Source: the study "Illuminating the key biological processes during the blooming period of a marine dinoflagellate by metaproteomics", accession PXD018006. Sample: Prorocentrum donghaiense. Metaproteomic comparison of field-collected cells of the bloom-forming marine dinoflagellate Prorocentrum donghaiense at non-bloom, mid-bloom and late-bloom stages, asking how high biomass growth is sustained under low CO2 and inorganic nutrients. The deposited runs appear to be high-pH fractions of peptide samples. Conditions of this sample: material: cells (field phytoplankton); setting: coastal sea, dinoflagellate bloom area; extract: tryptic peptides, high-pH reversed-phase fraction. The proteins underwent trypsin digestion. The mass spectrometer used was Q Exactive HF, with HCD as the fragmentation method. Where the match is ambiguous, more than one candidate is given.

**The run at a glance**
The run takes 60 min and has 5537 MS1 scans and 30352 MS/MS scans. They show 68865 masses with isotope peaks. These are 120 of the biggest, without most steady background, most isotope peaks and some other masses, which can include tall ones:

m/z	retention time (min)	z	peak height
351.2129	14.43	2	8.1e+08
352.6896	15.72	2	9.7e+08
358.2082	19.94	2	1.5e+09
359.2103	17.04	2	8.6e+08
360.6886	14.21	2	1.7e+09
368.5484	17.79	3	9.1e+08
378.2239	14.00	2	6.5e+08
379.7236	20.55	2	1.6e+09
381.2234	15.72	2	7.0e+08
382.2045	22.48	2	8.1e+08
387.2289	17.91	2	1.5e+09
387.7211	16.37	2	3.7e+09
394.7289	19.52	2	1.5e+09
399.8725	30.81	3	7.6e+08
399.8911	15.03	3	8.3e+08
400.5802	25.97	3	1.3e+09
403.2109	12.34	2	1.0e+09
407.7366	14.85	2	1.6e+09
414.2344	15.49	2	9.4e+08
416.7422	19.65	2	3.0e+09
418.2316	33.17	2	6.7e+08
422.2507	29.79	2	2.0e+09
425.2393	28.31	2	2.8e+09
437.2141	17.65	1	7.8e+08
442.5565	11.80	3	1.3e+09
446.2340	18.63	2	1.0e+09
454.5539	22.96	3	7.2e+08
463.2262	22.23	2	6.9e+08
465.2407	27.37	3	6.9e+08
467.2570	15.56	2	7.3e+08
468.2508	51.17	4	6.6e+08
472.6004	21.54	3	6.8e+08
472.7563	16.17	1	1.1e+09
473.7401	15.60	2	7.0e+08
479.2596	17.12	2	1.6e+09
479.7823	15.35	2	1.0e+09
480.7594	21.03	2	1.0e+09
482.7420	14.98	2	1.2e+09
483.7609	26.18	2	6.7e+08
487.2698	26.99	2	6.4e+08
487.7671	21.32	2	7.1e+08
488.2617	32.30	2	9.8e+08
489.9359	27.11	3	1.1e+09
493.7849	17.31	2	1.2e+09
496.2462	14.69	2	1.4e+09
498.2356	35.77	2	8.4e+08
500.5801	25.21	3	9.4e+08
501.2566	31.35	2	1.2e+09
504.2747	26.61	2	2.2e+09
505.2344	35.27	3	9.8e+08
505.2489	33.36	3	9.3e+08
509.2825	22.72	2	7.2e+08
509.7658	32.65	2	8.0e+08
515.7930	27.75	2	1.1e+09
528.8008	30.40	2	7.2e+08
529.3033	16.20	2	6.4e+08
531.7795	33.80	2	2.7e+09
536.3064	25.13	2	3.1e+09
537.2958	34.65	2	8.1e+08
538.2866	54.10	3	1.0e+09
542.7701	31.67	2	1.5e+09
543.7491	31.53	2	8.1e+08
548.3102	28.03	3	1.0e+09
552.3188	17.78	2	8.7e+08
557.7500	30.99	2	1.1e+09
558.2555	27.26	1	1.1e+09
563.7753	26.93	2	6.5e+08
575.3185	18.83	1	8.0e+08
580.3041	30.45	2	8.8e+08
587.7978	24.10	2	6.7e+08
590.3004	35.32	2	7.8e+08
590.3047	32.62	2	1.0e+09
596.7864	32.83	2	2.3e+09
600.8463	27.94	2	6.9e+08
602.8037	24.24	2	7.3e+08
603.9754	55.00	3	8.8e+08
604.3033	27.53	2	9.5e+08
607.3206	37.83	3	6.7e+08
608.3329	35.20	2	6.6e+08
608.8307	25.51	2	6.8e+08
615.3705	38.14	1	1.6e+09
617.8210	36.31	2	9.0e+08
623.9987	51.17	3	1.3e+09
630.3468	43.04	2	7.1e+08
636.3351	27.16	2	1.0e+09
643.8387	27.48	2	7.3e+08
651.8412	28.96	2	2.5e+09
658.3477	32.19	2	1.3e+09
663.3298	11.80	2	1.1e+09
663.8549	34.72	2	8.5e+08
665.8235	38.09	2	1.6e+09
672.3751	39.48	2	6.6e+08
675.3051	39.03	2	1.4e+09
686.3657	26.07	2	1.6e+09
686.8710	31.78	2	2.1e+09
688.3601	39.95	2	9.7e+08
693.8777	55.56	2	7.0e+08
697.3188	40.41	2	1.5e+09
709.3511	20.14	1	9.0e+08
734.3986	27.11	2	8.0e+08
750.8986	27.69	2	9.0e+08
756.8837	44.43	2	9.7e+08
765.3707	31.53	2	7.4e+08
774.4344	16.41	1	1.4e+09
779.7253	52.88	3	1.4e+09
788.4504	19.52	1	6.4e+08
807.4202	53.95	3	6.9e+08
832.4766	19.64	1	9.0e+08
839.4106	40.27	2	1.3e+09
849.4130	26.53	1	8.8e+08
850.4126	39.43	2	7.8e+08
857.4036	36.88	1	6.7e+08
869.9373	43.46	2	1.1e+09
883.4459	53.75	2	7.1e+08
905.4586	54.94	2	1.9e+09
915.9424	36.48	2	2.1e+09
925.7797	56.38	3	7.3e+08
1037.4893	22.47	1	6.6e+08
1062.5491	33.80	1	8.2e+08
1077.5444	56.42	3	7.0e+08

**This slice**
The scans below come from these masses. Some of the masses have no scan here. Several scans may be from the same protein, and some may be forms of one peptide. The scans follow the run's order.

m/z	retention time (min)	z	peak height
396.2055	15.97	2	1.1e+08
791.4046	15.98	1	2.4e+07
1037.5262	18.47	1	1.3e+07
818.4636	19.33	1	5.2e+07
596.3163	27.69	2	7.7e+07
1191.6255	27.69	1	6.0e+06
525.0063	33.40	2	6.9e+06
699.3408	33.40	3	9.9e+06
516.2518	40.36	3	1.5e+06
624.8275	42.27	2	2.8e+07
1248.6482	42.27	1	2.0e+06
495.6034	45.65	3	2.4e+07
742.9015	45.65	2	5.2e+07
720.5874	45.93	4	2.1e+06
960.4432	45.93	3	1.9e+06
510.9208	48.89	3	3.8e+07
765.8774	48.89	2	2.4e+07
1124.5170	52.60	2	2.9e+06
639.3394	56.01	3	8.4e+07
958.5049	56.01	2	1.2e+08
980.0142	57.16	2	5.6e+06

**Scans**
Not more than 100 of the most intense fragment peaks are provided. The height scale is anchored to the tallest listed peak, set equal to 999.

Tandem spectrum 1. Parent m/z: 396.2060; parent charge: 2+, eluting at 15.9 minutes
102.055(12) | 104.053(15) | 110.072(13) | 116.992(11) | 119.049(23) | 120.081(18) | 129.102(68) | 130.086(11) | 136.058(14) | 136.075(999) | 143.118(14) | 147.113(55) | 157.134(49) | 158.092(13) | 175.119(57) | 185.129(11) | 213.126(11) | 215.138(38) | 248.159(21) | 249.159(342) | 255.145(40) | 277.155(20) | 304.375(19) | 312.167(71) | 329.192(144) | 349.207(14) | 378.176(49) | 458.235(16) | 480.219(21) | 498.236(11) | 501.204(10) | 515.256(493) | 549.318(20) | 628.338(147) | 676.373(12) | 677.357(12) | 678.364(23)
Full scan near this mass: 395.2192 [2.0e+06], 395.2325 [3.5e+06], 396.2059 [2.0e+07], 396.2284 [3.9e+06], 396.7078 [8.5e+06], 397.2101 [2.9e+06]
Assignment: YLGEGPR - 0.85 or something unlisted - 0.15
Source protein: AAA+ ATPase domain-containing protein (PCOR1329_LOCUS32824, A0ABN9SV23, Prorocentrum cordatum)
Matched peaks: 102.055 E immonium, 136.075 Y immonium, 158.092 y1-NH3, 175.119 y1, 249.159 a2, 255.145 y2-NH3, 277.155 b2, 312.167 y3-NH3, 329.192 y3, 458.235 y4, 498.236 y5-NH3, 515.256 y5, 628.338 y6

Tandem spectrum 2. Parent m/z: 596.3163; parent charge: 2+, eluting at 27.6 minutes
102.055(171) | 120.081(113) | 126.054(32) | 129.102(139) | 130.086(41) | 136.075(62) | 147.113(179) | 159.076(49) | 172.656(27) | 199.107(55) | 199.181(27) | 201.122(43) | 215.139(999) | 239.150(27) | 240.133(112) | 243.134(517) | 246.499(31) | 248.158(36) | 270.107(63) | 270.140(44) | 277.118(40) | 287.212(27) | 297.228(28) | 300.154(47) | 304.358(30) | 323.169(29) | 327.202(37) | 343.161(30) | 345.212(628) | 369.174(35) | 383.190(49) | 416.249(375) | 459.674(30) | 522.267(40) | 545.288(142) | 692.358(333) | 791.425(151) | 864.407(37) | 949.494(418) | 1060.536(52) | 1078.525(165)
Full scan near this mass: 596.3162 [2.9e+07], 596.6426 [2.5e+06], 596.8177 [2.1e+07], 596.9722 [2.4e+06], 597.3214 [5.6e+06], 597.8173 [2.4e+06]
Assignment: IEGTVFEAPTK - 0.99
Source protein: Uncharacterized protein (PCOR1329_LOCUS76835, A0ABN9XHR1, Prorocentrum cordatum)
Matched peaks: 102.055 E immonium, 120.081 F immonium, 129.102 y1-H2O, 130.086 y1-NH3, 147.113 y1, 159.076 int(GT), 199.107 int(PT), 201.122 int(TV), 215.139 a2, 243.134 b2, 248.158 y2, 277.118 int(FE), 300.154 b3, 327.202 y3-H2O, 345.212 y3, 383.190 b4-H2O, 416.249 y4, 545.288 y5, 692.358 y6, 791.425 y7, 949.494 y9, 1060.536 y10-H2O, 1078.525 y10

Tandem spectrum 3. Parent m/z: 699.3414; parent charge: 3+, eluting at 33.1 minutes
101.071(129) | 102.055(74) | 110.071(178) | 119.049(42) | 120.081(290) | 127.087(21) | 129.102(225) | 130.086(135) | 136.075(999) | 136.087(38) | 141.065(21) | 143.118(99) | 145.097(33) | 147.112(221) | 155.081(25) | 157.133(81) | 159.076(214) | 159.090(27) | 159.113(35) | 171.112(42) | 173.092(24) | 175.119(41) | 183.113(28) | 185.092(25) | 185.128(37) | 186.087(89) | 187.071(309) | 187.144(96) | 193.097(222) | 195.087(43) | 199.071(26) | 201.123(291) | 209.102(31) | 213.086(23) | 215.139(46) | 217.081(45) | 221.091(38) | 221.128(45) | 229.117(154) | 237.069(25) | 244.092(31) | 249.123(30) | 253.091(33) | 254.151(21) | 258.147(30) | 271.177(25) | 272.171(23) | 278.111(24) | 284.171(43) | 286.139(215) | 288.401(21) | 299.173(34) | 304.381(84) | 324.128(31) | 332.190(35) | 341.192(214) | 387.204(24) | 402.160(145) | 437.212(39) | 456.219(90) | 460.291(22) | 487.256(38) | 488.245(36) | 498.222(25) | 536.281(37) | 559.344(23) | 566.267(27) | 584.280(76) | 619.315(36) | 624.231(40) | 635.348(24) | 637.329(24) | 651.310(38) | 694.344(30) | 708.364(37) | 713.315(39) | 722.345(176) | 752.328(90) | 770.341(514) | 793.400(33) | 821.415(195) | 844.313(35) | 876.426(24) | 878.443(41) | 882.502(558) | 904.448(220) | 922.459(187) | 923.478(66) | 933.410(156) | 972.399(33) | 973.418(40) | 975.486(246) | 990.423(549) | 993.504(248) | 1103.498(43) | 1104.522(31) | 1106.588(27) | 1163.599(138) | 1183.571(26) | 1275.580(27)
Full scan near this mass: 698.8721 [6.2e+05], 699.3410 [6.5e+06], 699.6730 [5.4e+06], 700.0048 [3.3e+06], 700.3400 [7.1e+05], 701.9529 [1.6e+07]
Assignment: DAVIDHAVTAIGYGEQDGHK - 0.99
Source protein: Peptidase C1A papain C-terminal domain-containing protein (PCOR1329_LOCUS62280, A0ABN9VYB6, Prorocentrum cordatum)
Matched peaks: 101.071 Q immonium, 102.055 E immonium, 110.071 H immonium, 129.102 y1-H2O, 130.086 y1-NH3, 136.075 Y immonium, 143.118 int(AV-CO), 145.097 int(TA-CO), 147.112 y1, 155.081 int(TA-H2O), 157.133 int(AI-CO), 159.076 a2, 171.112 int(AV), 173.092 int(TA), 183.113 int(VT-H2O), 185.128 int(AI), 187.071 b2, 193.097 int(GY-CO), 195.087 int(GH), 201.123 int(VT), 209.102 int(HA), 221.091 int(GY), 229.117 int(ID), 244.092 int(QD), 253.091 int(DH), 258.147 a3, 278.111 int(GYG), 284.171 y2, 286.139 b3, 324.128 int(DHA), 341.192 y3, 437.212 int(IDHA), 456.219 y4, 488.245 b10-H2O++, 566.267 y5-H2O, 584.280 y5, 651.310 b6, 713.315 y6, 722.345 b7, 752.328 y7-H2O, 770.341 y7, 821.415 b8, 904.448 b9-H2O, 922.459 b9, 933.410 y8, 975.486 b10-H2O, 990.423 y9, 993.504 b10, 1103.498 y10, 1106.588 b11, 1163.599 b12, 1275.580 y12

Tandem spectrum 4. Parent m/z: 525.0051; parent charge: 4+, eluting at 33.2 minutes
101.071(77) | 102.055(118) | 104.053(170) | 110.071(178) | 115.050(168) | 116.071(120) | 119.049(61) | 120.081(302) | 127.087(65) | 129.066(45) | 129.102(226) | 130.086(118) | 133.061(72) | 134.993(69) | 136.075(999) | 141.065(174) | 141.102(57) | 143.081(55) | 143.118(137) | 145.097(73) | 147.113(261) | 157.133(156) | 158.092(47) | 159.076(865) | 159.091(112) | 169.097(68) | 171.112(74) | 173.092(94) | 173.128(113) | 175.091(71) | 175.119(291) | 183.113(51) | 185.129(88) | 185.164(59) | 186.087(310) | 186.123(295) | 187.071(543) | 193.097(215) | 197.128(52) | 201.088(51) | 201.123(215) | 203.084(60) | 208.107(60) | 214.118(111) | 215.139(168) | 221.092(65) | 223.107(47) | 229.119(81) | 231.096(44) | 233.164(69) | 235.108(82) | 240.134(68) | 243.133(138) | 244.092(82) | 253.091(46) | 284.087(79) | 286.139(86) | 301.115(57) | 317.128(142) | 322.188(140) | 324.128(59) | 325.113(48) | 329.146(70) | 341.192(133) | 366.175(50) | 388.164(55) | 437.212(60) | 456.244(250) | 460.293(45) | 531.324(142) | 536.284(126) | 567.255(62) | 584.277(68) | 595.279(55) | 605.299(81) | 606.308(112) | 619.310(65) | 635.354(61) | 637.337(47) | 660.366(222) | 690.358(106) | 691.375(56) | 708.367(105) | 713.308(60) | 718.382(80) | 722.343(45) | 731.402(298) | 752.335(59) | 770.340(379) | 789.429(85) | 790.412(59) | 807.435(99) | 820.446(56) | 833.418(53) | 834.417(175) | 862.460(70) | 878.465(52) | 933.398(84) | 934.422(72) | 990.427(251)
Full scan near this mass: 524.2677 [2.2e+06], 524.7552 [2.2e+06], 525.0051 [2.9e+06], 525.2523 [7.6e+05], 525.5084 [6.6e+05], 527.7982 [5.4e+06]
Assignment: DAVIDHAVTAIGYGEQDGHK as its M+1 isotope - 0.99
Source protein: Peptidase C1A papain C-terminal domain-containing protein (PCOR1329_LOCUS62280, A0ABN9VYB6, Prorocentrum cordatum)
Matched peaks: 101.071 Q immonium, 102.055 E immonium, 110.071 H immonium, 129.102 y1-H2O, 130.086 y1-NH3, 136.075 Y immonium, 147.113 y1, 159.076 a2, 187.071 b2, 286.139 b3, 301.115 int(QDG), 324.128 int(DHA), 341.192 y3, 366.175 int(IDH), 437.212 int(IDHA), 567.255 y5-NH3, 584.277 y5, 722.343 b7, 752.335 y7-H2O, 770.340 y7, 933.398 y8, 990.427 y9

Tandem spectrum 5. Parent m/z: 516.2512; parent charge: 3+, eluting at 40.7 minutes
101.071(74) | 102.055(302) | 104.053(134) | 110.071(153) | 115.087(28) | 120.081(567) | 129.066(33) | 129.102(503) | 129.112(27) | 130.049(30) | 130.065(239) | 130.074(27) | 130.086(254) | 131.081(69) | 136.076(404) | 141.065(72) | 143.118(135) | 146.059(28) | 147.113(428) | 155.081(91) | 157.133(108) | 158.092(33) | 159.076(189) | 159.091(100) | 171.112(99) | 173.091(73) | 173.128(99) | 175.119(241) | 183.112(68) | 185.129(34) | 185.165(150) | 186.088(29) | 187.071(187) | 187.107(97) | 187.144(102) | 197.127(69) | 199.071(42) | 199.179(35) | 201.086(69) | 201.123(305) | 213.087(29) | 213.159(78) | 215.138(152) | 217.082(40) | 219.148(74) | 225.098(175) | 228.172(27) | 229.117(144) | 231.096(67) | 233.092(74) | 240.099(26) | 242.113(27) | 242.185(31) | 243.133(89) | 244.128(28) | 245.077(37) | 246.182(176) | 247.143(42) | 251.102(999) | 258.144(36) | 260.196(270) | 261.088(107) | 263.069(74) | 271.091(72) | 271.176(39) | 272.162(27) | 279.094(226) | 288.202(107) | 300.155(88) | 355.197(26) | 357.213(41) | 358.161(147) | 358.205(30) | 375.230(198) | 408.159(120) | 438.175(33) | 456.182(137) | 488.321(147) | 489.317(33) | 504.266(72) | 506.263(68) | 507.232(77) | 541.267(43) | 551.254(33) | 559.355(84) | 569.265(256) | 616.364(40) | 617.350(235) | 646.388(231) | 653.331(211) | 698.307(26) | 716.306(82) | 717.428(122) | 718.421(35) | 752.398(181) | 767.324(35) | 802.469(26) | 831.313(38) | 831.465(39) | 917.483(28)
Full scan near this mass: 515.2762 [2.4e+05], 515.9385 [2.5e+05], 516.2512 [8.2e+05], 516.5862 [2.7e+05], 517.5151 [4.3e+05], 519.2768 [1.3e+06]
Assignment: SHSSGIM[+15.9949]DVLEDLK - 0.99
Source protein: Uncharacterized protein (PCOR1329_LOCUS18429, A0ABN9RAF6, Prorocentrum cordatum)
Matched peaks: 102.055 E immonium, 104.053 M immonium, 110.071 H immonium, 129.102 y1-H2O, 130.086 y1-NH3, 147.113 y1, 225.098 b2, 242.185 y2-H2O, 258.144 int(SGI), 260.196 y2, 357.213 y3-H2O, 358.161 int(LED), 438.175 b5-H2O, 456.182 b5, 504.266 y4, 551.254 b6-H2O, 569.265 b6, 617.350 y5, 716.306 b7

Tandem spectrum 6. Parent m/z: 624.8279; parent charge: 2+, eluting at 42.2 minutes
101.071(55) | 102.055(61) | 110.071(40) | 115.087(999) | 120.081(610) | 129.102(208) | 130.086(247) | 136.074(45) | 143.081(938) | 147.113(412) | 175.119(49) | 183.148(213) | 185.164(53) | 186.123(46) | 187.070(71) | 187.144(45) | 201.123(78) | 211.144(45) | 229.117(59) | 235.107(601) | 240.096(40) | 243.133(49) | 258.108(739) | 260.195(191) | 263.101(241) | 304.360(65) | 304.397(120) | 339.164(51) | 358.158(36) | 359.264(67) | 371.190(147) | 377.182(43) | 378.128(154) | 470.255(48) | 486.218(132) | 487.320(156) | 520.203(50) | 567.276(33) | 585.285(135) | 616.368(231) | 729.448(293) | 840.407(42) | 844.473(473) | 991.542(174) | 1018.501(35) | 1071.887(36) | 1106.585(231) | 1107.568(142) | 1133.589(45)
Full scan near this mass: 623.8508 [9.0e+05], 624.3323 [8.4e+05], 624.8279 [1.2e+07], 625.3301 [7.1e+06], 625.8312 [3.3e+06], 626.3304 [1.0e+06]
Assignment: AADFDIEQVIK - 0.99
Source protein: PPPDE domain-containing protein (PCOR1329_LOCUS50375, A0ABN9UPD5, Prorocentrum cordatum)
Matched peaks: 101.071 Q immonium, 102.055 E immonium, 115.087 a2, 120.081 F immonium, 129.102 y1-H2O, 130.086 y1-NH3, 143.081 b2, 147.113 y1, 187.070 int(AD), 201.123 int(DI-CO), 229.117 int(DI), 235.107 int(DF-CO), 240.096 b3-H2O, 243.133 int(IE), 258.108 b3, 260.195 y2, 263.101 int(DF), 358.158 int(DIE), 359.264 y3, 371.190 int(IEQ), 378.128 int(DFD), 486.218 int(DIEQ), 487.320 y4, 520.203 b5, 616.368 y5, 729.448 y6, 844.473 y7, 991.542 y8

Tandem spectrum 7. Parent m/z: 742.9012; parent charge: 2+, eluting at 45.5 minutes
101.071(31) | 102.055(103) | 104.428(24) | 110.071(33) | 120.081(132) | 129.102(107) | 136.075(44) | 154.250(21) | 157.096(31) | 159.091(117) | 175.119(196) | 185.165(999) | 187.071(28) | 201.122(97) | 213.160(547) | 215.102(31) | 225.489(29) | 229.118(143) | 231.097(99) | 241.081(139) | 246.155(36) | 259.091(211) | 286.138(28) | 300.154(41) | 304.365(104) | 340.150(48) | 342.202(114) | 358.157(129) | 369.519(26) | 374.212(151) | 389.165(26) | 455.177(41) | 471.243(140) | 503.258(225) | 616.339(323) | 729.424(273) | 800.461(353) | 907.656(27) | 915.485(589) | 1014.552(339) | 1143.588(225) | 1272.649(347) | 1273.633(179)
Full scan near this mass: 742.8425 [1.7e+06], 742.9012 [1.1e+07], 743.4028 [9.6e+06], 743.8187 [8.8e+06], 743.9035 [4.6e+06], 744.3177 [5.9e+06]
Assignment: LVEEVDALIEQAR - 0.99
Source protein: EF-hand domain-containing protein (PCOR1329_LOCUS56506, A0ABN9VBK8, Prorocentrum cordatum)
Matched peaks: 101.071 Q immonium, 102.055 E immonium, 175.119 y1, 185.165 a2, 187.071 int(DA), 201.122 int(VE-CO), 213.160 b2, 215.102 int(VD), 229.118 int(VE), 231.097 int(EE-CO), 241.081 int(EE-H2O), 246.155 y2, 259.091 int(EE), 286.138 int(VDA), 300.154 int(DAL), 340.150 int(VEE-H2O), 342.202 b3, 358.157 int(VEE), 374.212 y3, 471.243 b4, 503.258 y4, 616.339 y5, 729.424 y6, 800.461 y7, 915.485 y8, 1014.552 y9, 1143.588 y10, 1272.649 y11

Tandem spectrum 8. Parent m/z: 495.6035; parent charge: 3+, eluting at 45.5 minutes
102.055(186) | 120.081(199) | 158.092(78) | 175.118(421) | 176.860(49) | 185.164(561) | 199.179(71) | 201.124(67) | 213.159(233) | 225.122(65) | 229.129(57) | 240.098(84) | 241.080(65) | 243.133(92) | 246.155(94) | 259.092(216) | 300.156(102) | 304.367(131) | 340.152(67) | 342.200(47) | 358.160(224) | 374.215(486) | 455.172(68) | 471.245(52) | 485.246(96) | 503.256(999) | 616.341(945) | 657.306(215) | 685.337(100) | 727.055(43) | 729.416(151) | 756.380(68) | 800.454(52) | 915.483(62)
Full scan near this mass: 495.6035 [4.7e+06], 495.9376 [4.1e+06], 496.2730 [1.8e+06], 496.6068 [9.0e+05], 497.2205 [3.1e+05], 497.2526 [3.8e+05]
Same neutral mass as scan 7, at another charge and at about the same time. The peaks in common include that scan's y1, y2, y3, y4, y5, y6, y7 and y8.
Assignment: LVEEVDALIEQAR - 0.99
Source protein: EF-hand domain-containing protein (PCOR1329_LOCUS56506, A0ABN9VBK8, Prorocentrum cordatum)
Matched peaks: 102.055 E immonium, 158.092 y1-NH3, 175.118 y1, 185.164 a2, 213.159 b2, 225.122 int(IE-H2O), 229.129 y2-NH3, 241.080 int(EE-H2O), 243.133 int(IE), 246.155 y2, 259.092 int(EE), 300.156 y5-NH3++, 342.200 b3, 358.160 int(VEE), 374.215 y3, 471.245 b4, 485.246 y4-H2O, 503.256 y4, 616.341 y5, 685.337 b6, 729.416 y6, 756.380 b7, 800.454 y7, 915.483 y8

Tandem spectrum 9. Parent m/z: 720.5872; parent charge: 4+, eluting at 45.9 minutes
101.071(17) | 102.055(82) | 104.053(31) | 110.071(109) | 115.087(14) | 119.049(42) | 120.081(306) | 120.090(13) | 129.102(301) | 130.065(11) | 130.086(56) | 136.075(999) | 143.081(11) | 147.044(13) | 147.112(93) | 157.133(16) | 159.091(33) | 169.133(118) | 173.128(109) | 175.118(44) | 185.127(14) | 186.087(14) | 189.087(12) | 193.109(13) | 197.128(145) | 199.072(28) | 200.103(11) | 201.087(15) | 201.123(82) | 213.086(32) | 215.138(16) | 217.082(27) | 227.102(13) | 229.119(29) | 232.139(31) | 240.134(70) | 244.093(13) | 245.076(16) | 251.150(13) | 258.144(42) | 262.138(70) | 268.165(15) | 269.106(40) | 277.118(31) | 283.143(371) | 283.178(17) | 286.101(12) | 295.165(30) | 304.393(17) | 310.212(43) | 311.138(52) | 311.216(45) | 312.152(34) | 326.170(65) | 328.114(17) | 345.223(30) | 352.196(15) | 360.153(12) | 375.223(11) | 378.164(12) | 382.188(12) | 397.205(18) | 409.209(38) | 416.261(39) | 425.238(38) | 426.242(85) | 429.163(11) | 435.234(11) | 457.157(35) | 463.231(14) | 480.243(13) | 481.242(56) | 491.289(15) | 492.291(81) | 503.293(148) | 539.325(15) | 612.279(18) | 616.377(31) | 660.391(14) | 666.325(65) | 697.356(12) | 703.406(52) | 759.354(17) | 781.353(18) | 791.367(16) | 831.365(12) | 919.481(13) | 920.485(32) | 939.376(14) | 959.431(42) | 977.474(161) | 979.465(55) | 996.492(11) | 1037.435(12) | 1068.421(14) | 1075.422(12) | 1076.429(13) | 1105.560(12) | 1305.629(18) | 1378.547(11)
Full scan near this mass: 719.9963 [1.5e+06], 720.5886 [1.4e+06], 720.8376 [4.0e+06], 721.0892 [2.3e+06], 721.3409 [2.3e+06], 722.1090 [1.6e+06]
Assignment: YFETLHMPDDEPVAEKPVDWAFDK - 0.99
Source protein: Mitogen-activated protein kinase (PCOR1329_LOCUS51119, A0ABN9USA2, Prorocentrum cordatum)
Matched peaks: 102.055 E immonium, 104.053 M immonium, 110.071 H immonium, 120.081 F immonium, 129.102 y1-H2O, 130.086 y1-NH3, 136.075 Y immonium, 147.112 y1, 159.091 W immonium, 169.133 int(PV-CO), 197.128 int(PV), 201.087 int(AE), 213.086 int(PD), 215.138 int(TL), 217.082 int(DE-CO), 227.102 int(EP), 240.134 int(EK-H2O), 245.076 int(DE), 251.150 int(LH), 258.144 int(EK), 262.138 y2, 268.165 int(PVA), 269.106 int(HM), 277.118 int(FE), 283.143 a2, 311.138 b2, 312.152 int(PVD), 326.170 int(EPV), 328.114 int(PDD), 352.196 int(TLH), 360.153 int(FET-H2O), 378.164 int(FET), 382.188 int(LHM), 397.205 int(EPVA), 409.209 y3, 457.157 int(PDDE), 480.243 y4, 481.242 int(ETLH), 666.325 y5, 781.353 y6, 791.367 b6, 977.474 y8, 979.465 y17++, 1105.560 y9, 1305.629 y11, 1378.547 b11

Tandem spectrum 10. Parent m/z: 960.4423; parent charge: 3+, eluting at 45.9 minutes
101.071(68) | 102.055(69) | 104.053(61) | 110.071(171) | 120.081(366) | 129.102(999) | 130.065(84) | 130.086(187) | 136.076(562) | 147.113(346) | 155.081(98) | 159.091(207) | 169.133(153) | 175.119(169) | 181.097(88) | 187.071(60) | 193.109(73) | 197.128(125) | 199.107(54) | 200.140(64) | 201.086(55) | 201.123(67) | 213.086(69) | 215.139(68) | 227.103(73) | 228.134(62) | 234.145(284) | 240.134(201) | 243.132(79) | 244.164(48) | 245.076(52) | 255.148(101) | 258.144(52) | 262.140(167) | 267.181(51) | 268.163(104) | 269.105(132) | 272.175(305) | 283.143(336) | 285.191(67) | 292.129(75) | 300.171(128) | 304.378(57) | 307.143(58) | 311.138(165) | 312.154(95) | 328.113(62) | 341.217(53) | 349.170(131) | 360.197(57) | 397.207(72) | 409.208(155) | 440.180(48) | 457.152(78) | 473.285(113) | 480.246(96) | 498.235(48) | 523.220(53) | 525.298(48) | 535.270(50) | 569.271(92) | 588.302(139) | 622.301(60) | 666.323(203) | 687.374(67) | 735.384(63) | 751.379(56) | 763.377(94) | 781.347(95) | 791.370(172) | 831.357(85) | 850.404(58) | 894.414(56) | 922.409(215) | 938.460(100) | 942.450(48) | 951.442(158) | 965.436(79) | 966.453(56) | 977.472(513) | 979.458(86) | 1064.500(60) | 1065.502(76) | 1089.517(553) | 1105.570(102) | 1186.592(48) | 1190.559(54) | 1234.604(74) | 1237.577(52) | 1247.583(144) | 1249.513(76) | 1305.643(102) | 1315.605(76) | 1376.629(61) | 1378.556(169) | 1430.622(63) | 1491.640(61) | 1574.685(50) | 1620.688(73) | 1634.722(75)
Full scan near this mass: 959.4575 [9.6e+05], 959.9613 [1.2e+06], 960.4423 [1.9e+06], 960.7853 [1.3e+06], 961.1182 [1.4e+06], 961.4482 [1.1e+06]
The same neutral mass as scan 9, at another charge and at about the same time. Shared peaks include scan 9's y3, y4, y5, y6, y8, y9, y11 and y17++.
Assignment: YFETLHMPDDEPVAEKPVDWAFDK - 0.99
Source protein: Mitogen-activated protein kinase (PCOR1329_LOCUS51119, A0ABN9USA2, Prorocentrum cordatum)
Matched peaks: 102.055 E immonium, 104.053 M immonium, 110.071 H immonium, 120.081 F immonium, 129.102 y1-H2O, 130.086 y1-NH3, 136.076 Y immonium, 147.113 y1, 159.091 W immonium, 262.140 y2, 268.163 int(PVA), 283.143 a2, 311.138 b2, 312.154 int(PVD), 328.113 int(PDD), 397.207 int(EPVA), 409.208 y3, 440.180 b3, 457.152 int(PDDE), 480.246 y4, 498.235 int(PVDW), 523.220 b4-H2O, 525.298 int(PVAEK), 569.271 int(PVDWA), 666.323 y5, 751.379 y13++, 763.377 a6, 781.347 y6, 791.370 b6, 894.414 a7, 922.409 b7, 977.472 y8, 979.458 y17++, 1105.570 y9, 1234.604 y10, 1249.513 b10, 1305.643 y11, 1378.556 b11, 1574.685 b13

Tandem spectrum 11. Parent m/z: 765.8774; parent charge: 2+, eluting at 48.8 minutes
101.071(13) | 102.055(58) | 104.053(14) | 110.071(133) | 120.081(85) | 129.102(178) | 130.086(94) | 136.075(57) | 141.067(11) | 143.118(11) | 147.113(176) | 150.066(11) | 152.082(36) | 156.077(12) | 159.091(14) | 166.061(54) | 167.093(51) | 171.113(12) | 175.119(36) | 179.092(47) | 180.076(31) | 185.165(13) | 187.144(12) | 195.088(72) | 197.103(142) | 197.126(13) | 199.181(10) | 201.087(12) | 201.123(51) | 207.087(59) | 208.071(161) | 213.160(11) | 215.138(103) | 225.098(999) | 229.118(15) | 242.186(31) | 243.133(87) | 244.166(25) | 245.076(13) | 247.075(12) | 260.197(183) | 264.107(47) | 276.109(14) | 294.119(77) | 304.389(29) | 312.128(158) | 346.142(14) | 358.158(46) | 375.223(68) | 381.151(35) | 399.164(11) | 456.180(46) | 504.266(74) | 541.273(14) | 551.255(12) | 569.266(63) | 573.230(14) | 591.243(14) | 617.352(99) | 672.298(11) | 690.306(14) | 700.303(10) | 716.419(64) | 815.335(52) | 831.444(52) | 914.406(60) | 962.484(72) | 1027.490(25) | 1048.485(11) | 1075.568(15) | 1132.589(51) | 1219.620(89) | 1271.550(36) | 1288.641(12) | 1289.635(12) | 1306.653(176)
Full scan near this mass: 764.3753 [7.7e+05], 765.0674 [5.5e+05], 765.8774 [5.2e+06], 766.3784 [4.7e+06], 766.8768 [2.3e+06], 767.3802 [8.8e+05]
Compared with scan 5, the neutral mass is about 15.99 Da lighter. The peaks in common include scan 5's b2, b5, b6, y1, y2, y4 and y5. Moved by the same mass: that scan's b7 to 700.303.
Assignment: SHSSGIMDVLEDLK - 0.99
Source protein: Uncharacterized protein (PCOR1329_LOCUS18429, A0ABN9RAF6, Prorocentrum cordatum)
Matched peaks: 102.055 E immonium, 104.053 M immonium, 110.071 H immonium, 129.102 y1-H2O, 130.086 y1-NH3, 143.118 int(GI-CO), 147.113 y1, 171.113 int(GI), 185.165 int(VL-CO), 197.103 a2, 201.123 int(DL-CO), 207.087 b2-H2O, 213.160 int(VL), 215.138 int(LE-CO), 225.098 b2, 229.118 int(DL), 242.186 y2-H2O, 243.133 int(LE), 245.076 int(ED), 247.075 int(MD), 260.197 y2, 294.119 b3-H2O, 312.128 b3, 346.142 int(MDV), 358.158 int(LED), 375.223 y3, 381.151 b4-H2O, 399.164 b4, 456.180 b5, 504.266 y4, 541.273 a6, 551.255 b6-H2O, 569.266 b6, 617.352 y5, 700.303 b7, 716.419 y6, 815.335 b8, 831.444 y7, 914.406 b9, 962.484 y8, 1027.490 b10, 1075.568 y9, 1132.589 y10, 1219.620 y11, 1271.550 b12, 1288.641 y12-H2O, 1289.635 y12-NH3, 1306.653 y12

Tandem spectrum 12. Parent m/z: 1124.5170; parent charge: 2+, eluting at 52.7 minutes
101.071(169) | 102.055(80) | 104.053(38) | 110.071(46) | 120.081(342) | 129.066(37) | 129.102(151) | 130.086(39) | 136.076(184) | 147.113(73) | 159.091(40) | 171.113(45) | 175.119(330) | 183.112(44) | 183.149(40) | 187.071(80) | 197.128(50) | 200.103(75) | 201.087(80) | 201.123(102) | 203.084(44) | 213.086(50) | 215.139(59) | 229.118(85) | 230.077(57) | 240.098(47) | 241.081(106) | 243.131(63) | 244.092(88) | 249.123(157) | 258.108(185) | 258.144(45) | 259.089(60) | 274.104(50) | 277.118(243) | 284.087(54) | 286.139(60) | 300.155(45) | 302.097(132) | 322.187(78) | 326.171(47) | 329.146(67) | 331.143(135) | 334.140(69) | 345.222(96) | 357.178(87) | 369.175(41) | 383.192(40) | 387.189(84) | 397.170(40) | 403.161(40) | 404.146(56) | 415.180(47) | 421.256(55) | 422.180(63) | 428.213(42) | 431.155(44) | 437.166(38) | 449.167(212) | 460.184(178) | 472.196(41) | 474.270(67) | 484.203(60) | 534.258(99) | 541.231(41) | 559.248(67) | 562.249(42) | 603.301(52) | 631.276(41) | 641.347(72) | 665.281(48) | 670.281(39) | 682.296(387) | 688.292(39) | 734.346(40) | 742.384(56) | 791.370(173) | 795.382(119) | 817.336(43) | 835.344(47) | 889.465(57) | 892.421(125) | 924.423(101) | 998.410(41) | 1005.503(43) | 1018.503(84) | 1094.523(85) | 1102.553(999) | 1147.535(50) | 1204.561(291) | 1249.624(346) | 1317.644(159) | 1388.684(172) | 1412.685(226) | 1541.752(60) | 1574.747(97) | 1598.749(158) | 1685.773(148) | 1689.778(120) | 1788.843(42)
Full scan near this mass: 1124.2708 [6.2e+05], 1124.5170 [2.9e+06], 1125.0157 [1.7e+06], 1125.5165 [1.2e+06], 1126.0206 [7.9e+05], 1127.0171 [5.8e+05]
Assignment: none found

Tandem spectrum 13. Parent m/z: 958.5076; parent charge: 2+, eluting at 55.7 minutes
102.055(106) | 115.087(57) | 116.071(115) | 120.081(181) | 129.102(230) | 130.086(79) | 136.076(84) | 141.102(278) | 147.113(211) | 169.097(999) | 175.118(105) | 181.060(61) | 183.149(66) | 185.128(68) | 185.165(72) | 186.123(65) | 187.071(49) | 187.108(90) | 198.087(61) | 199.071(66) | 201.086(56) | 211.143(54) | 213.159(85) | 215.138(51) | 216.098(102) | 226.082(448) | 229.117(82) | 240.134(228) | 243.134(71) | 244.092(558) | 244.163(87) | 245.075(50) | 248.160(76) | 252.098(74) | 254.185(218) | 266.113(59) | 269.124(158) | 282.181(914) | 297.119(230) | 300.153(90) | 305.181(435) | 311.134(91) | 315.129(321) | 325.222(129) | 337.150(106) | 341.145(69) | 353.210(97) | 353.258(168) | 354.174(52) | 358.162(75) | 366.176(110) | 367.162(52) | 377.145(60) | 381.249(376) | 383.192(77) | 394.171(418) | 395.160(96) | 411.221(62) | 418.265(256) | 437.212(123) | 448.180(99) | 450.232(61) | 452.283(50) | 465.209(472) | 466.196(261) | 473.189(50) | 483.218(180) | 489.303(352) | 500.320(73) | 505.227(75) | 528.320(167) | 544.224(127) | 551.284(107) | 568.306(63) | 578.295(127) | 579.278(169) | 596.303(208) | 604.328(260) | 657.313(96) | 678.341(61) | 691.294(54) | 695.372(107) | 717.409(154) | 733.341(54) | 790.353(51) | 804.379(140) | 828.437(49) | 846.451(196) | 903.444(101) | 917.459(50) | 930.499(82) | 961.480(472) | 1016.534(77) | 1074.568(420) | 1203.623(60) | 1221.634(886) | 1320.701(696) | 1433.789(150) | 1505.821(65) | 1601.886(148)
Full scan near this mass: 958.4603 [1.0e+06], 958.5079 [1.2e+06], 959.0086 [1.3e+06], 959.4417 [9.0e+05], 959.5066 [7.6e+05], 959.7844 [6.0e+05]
Assignment: ENAPAIVFIDEIDAIGTK - 0.99
Source protein: AAA+ ATPase domain-containing protein (PCOR1329_LOCUS32824, A0ABN9SV23, Prorocentrum cordatum)
Matched peaks: 102.055 a1, 120.081 F immonium, 129.102 y1-H2O, 130.086 y1-NH3, 141.102 int(AP-CO), 147.113 y1, 169.097 int(AP), 185.128 int(AI), 185.165 int(IV-CO), 187.071 int(DA), 213.159 int(IV), 215.138 int(EI-CO), 216.098 a2, 226.082 b2-H2O, 229.117 int(ID), 240.134 int(APA), 243.134 int(EI), 244.092 b2, 245.075 int(DE), 248.160 y2, 282.181 int(PAI), 297.119 b3-H2O, 300.153 int(IDA), 305.181 y3, 315.129 b3, 354.174 int(NAPA), 358.162 int(IDE), 381.249 int(PAIV), 394.171 b4-H2O, 395.160 b4-NH3, 418.265 y4, 465.209 b5-H2O, 466.196 b5-NH3, 473.189 int(DEID), 483.218 b5, 489.303 y5, 505.227 int(FIDE), 528.320 int(PAIVF), 568.306 a6, 578.295 b6-H2O, 579.278 b6-NH3, 596.303 b6, 604.328 y6, 678.341 b7-NH3, 695.372 b7, 717.409 y7, 828.437 y8-H2O, 846.451 y8, 961.480 y9, 1074.568 y10, 1203.623 y11-H2O, 1221.634 y11, 1320.701 y12, 1433.789 y13, 1601.886 y15

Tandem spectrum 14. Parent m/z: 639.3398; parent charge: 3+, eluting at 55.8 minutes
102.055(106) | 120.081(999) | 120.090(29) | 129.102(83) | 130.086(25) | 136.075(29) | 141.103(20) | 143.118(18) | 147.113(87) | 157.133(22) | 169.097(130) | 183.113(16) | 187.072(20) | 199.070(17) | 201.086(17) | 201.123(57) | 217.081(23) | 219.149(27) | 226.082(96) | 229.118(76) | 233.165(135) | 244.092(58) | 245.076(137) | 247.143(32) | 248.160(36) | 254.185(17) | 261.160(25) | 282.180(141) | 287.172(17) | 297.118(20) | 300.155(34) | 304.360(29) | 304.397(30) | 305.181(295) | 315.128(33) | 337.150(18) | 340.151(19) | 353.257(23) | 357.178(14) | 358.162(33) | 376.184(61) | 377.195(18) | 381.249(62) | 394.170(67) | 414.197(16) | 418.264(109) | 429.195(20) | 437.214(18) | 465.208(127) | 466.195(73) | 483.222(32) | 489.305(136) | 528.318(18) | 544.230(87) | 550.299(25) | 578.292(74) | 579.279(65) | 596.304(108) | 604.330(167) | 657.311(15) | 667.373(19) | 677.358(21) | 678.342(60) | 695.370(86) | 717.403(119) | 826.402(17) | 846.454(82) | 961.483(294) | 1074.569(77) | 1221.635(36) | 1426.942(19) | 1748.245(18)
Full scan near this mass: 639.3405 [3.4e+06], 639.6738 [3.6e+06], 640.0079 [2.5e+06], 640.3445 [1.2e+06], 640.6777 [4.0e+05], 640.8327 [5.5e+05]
Same neutral mass as scan 13, in a different charge state and at about the same time. Recurring here: scan 13's y3, y4, y5, y6, y8, y9, y10 and y11.
Assignment: ENAPAIVFIDEIDAIGTK - 0.99
Source protein: AAA+ ATPase domain-containing protein (PCOR1329_LOCUS32824, A0ABN9SV23, Prorocentrum cordatum)
Matched peaks: 102.055 a1, 120.081 F immonium, 129.102 y1-H2O, 130.086 y1-NH3, 141.103 int(AP-CO), 147.113 y1, 169.097 int(AP), 187.072 int(DA), 201.123 y4-NH3++, 217.081 int(DE-CO), 219.149 int(VF-CO), 226.082 b2-H2O, 229.118 int(ID), 233.165 int(FI-CO), 244.092 b2, 245.076 int(DE), 247.143 int(VF), 248.160 y2, 261.160 int(FI), 282.180 int(PAI), 287.172 y3-H2O, 297.118 b3-H2O, 300.155 int(IDA), 305.181 y3, 315.128 b3, 340.151 int(IDE-H2O), 357.178 int(DAIG), 358.162 int(IDE), 376.184 int(FID), 381.249 int(PAIV), 394.170 b4-H2O, 418.264 y4, 429.195 int(EIDA), 465.208 b5-H2O, 466.195 b5-NH3, 483.222 b5, 489.305 y5, 528.318 int(PAIVF), 578.292 b6-H2O, 579.279 b6-NH3, 596.304 b6, 604.330 y6, 667.373 a7, 677.358 b7-H2O, 678.342 b7-NH3, 695.370 b7, 846.454 y8, 961.483 y9, 1074.569 y10, 1221.635 y11

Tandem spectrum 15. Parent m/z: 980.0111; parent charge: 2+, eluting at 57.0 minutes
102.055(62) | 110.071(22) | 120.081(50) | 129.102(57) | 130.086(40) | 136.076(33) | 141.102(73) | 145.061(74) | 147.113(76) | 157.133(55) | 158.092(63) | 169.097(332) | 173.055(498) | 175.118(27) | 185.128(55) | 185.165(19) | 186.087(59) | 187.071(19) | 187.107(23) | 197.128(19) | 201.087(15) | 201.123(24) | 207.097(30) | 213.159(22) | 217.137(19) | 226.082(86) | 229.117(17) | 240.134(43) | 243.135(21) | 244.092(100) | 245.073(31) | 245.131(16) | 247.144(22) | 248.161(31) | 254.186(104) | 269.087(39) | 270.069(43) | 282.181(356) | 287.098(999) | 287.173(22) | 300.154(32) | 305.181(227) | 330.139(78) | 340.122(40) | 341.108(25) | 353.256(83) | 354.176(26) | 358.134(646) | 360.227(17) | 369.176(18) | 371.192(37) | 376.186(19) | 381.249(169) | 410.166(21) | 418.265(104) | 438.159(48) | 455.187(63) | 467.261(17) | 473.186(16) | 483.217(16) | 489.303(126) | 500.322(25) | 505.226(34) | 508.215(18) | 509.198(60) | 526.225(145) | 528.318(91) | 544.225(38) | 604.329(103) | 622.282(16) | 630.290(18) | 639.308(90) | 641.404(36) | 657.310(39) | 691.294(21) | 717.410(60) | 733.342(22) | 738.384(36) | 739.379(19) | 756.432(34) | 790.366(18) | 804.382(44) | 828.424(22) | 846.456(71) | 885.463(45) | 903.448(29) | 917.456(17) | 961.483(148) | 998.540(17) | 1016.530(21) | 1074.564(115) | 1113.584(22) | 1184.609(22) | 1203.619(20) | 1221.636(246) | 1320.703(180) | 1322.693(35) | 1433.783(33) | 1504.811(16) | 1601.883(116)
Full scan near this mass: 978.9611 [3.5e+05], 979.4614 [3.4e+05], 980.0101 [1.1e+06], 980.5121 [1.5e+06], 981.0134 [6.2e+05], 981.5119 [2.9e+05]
Relative to scan 13, the neutral mass is about 43.01 Da heavier. Shared peaks include scan 13's y7, y8, y9, y10, y11, y12, y13 and y15. Moved by the same mass: scan 13's b2 to 287.098, b3 to 358.134, b5 to 526.225, b6 to 639.308.
Assignment: [+43.0058]-ENAPAIVFIDEIDAIGTK - 0.90
Source protein: AAA+ ATPase domain-containing protein (PCOR1329_LOCUS32824, A0ABN9SV23, Prorocentrum cordatum)
Matched peaks: 102.055 E immonium, 120.081 F immonium, 129.102 y1-H2O, 130.086 y1-NH3, 141.102 int(AP-CO), 145.061 a1, 147.113 y1, 157.133 int(AI-CO), 158.092 int(NA-CO), 169.097 int(AP), 173.055 b1, 185.128 int(AI), 185.165 int(IV-CO), 186.087 int(NA), 187.071 int(DA), 201.123 int(ID-CO), 213.159 int(IV), 229.117 int(ID), 240.134 int(APA), 243.135 int(EI), 247.144 int(VF), 248.161 y2, 269.087 b2-H2O, 270.069 b2-NH3, 282.181 int(PAI), 287.098 b2, 287.173 y3-H2O, 300.154 int(IDA), 305.181 y3, 330.139 a3, 340.122 b3-H2O, 341.108 b3-NH3, 354.176 int(NAPA), 358.134 b3, 360.227 int(IVF), 376.186 int(FID), 381.249 int(PAIV), 418.265 y4, 438.159 b4-NH3, 455.187 b4, 473.186 int(DEID), 489.303 y5, 505.226 int(FIDE), 508.215 b5-H2O, 509.198 b5-NH3, 526.225 b5, 528.318 int(PAIVF), 604.329 y6, 622.282 b6-NH3, 639.308 b6, 641.404 int(PAIVFI), 717.410 y7, 846.456 y8, 961.483 y9, 1074.564 y10, 1203.619 y11-H2O, 1221.636 y11, 1320.703 y12, 1433.783 y13, 1504.811 y14, 1601.883 y15

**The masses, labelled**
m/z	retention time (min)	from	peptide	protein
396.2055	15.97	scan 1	YLGEGPR	AAA+ ATPase domain-containing protein (A0ABN9SV23)
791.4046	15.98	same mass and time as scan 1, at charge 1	YLGEGPR	AAA+ ATPase domain-containing protein (A0ABN9SV23)
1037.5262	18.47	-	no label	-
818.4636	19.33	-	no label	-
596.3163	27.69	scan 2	IEGTVFEAPTK	Uncharacterized protein (A0ABN9XHR1)
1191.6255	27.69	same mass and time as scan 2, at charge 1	IEGTVFEAPTK	Uncharacterized protein (A0ABN9XHR1)
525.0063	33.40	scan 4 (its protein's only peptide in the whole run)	DAVIDHAVTAIGYGEQDGHK as its M+1 isotope	Peptidase C1A papain C-terminal domain-containing protein (A0ABN9VYB6) (rests on one peptide)
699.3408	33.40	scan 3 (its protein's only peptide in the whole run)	DAVIDHAVTAIGYGEQDGHK	Peptidase C1A papain C-terminal domain-containing protein (A0ABN9VYB6) (rests on one peptide)
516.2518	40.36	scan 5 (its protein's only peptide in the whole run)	SHSSGIM[+15.9949]DVLEDLK	Uncharacterized protein (A0ABN9RAF6) (rests on one peptide)
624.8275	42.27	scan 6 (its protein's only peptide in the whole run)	AADFDIEQVIK	PPPDE domain-containing protein (A0ABN9UPD5) (rests on one peptide)
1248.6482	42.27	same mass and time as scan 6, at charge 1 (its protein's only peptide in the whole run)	AADFDIEQVIK	PPPDE domain-containing protein (A0ABN9UPD5) (rests on one peptide)
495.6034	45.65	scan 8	LVEEVDALIEQAR	EF-hand domain-containing protein (A0ABN9VBK8)
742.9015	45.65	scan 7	LVEEVDALIEQAR	EF-hand domain-containing protein (A0ABN9VBK8)
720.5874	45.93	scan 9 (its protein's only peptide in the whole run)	YFETLHMPDDEPVAEKPVDWAFDK	Mitogen-activated protein kinase (A0ABN9USA2) (rests on one peptide)
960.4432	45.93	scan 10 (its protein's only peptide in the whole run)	YFETLHMPDDEPVAEKPVDWAFDK	Mitogen-activated protein kinase (A0ABN9USA2) (rests on one peptide)
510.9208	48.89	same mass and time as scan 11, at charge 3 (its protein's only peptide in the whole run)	SHSSGIMDVLEDLK	Uncharacterized protein (A0ABN9RAF6) (rests on one peptide)
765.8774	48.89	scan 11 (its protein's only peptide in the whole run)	SHSSGIMDVLEDLK	Uncharacterized protein (A0ABN9RAF6) (rests on one peptide)
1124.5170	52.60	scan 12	no label	-
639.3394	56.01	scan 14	ENAPAIVFIDEIDAIGTK	AAA+ ATPase domain-containing protein (A0ABN9SV23)
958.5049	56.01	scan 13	ENAPAIVFIDEIDAIGTK	AAA+ ATPase domain-containing protein (A0ABN9SV23)
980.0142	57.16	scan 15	[+43.0058]-ENAPAIVFIDEIDAIGTK	AAA+ ATPase domain-containing protein (A0ABN9SV23)

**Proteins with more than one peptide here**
- Scans 1, 13, 14 and 15: 2 peptides of AAA+ ATPase domain-containing protein (PCOR1329_LOCUS32824, A0ABN9SV23, Prorocentrum cordatum). These scans cover residues 217-223 and 234-251 of its 969 residues.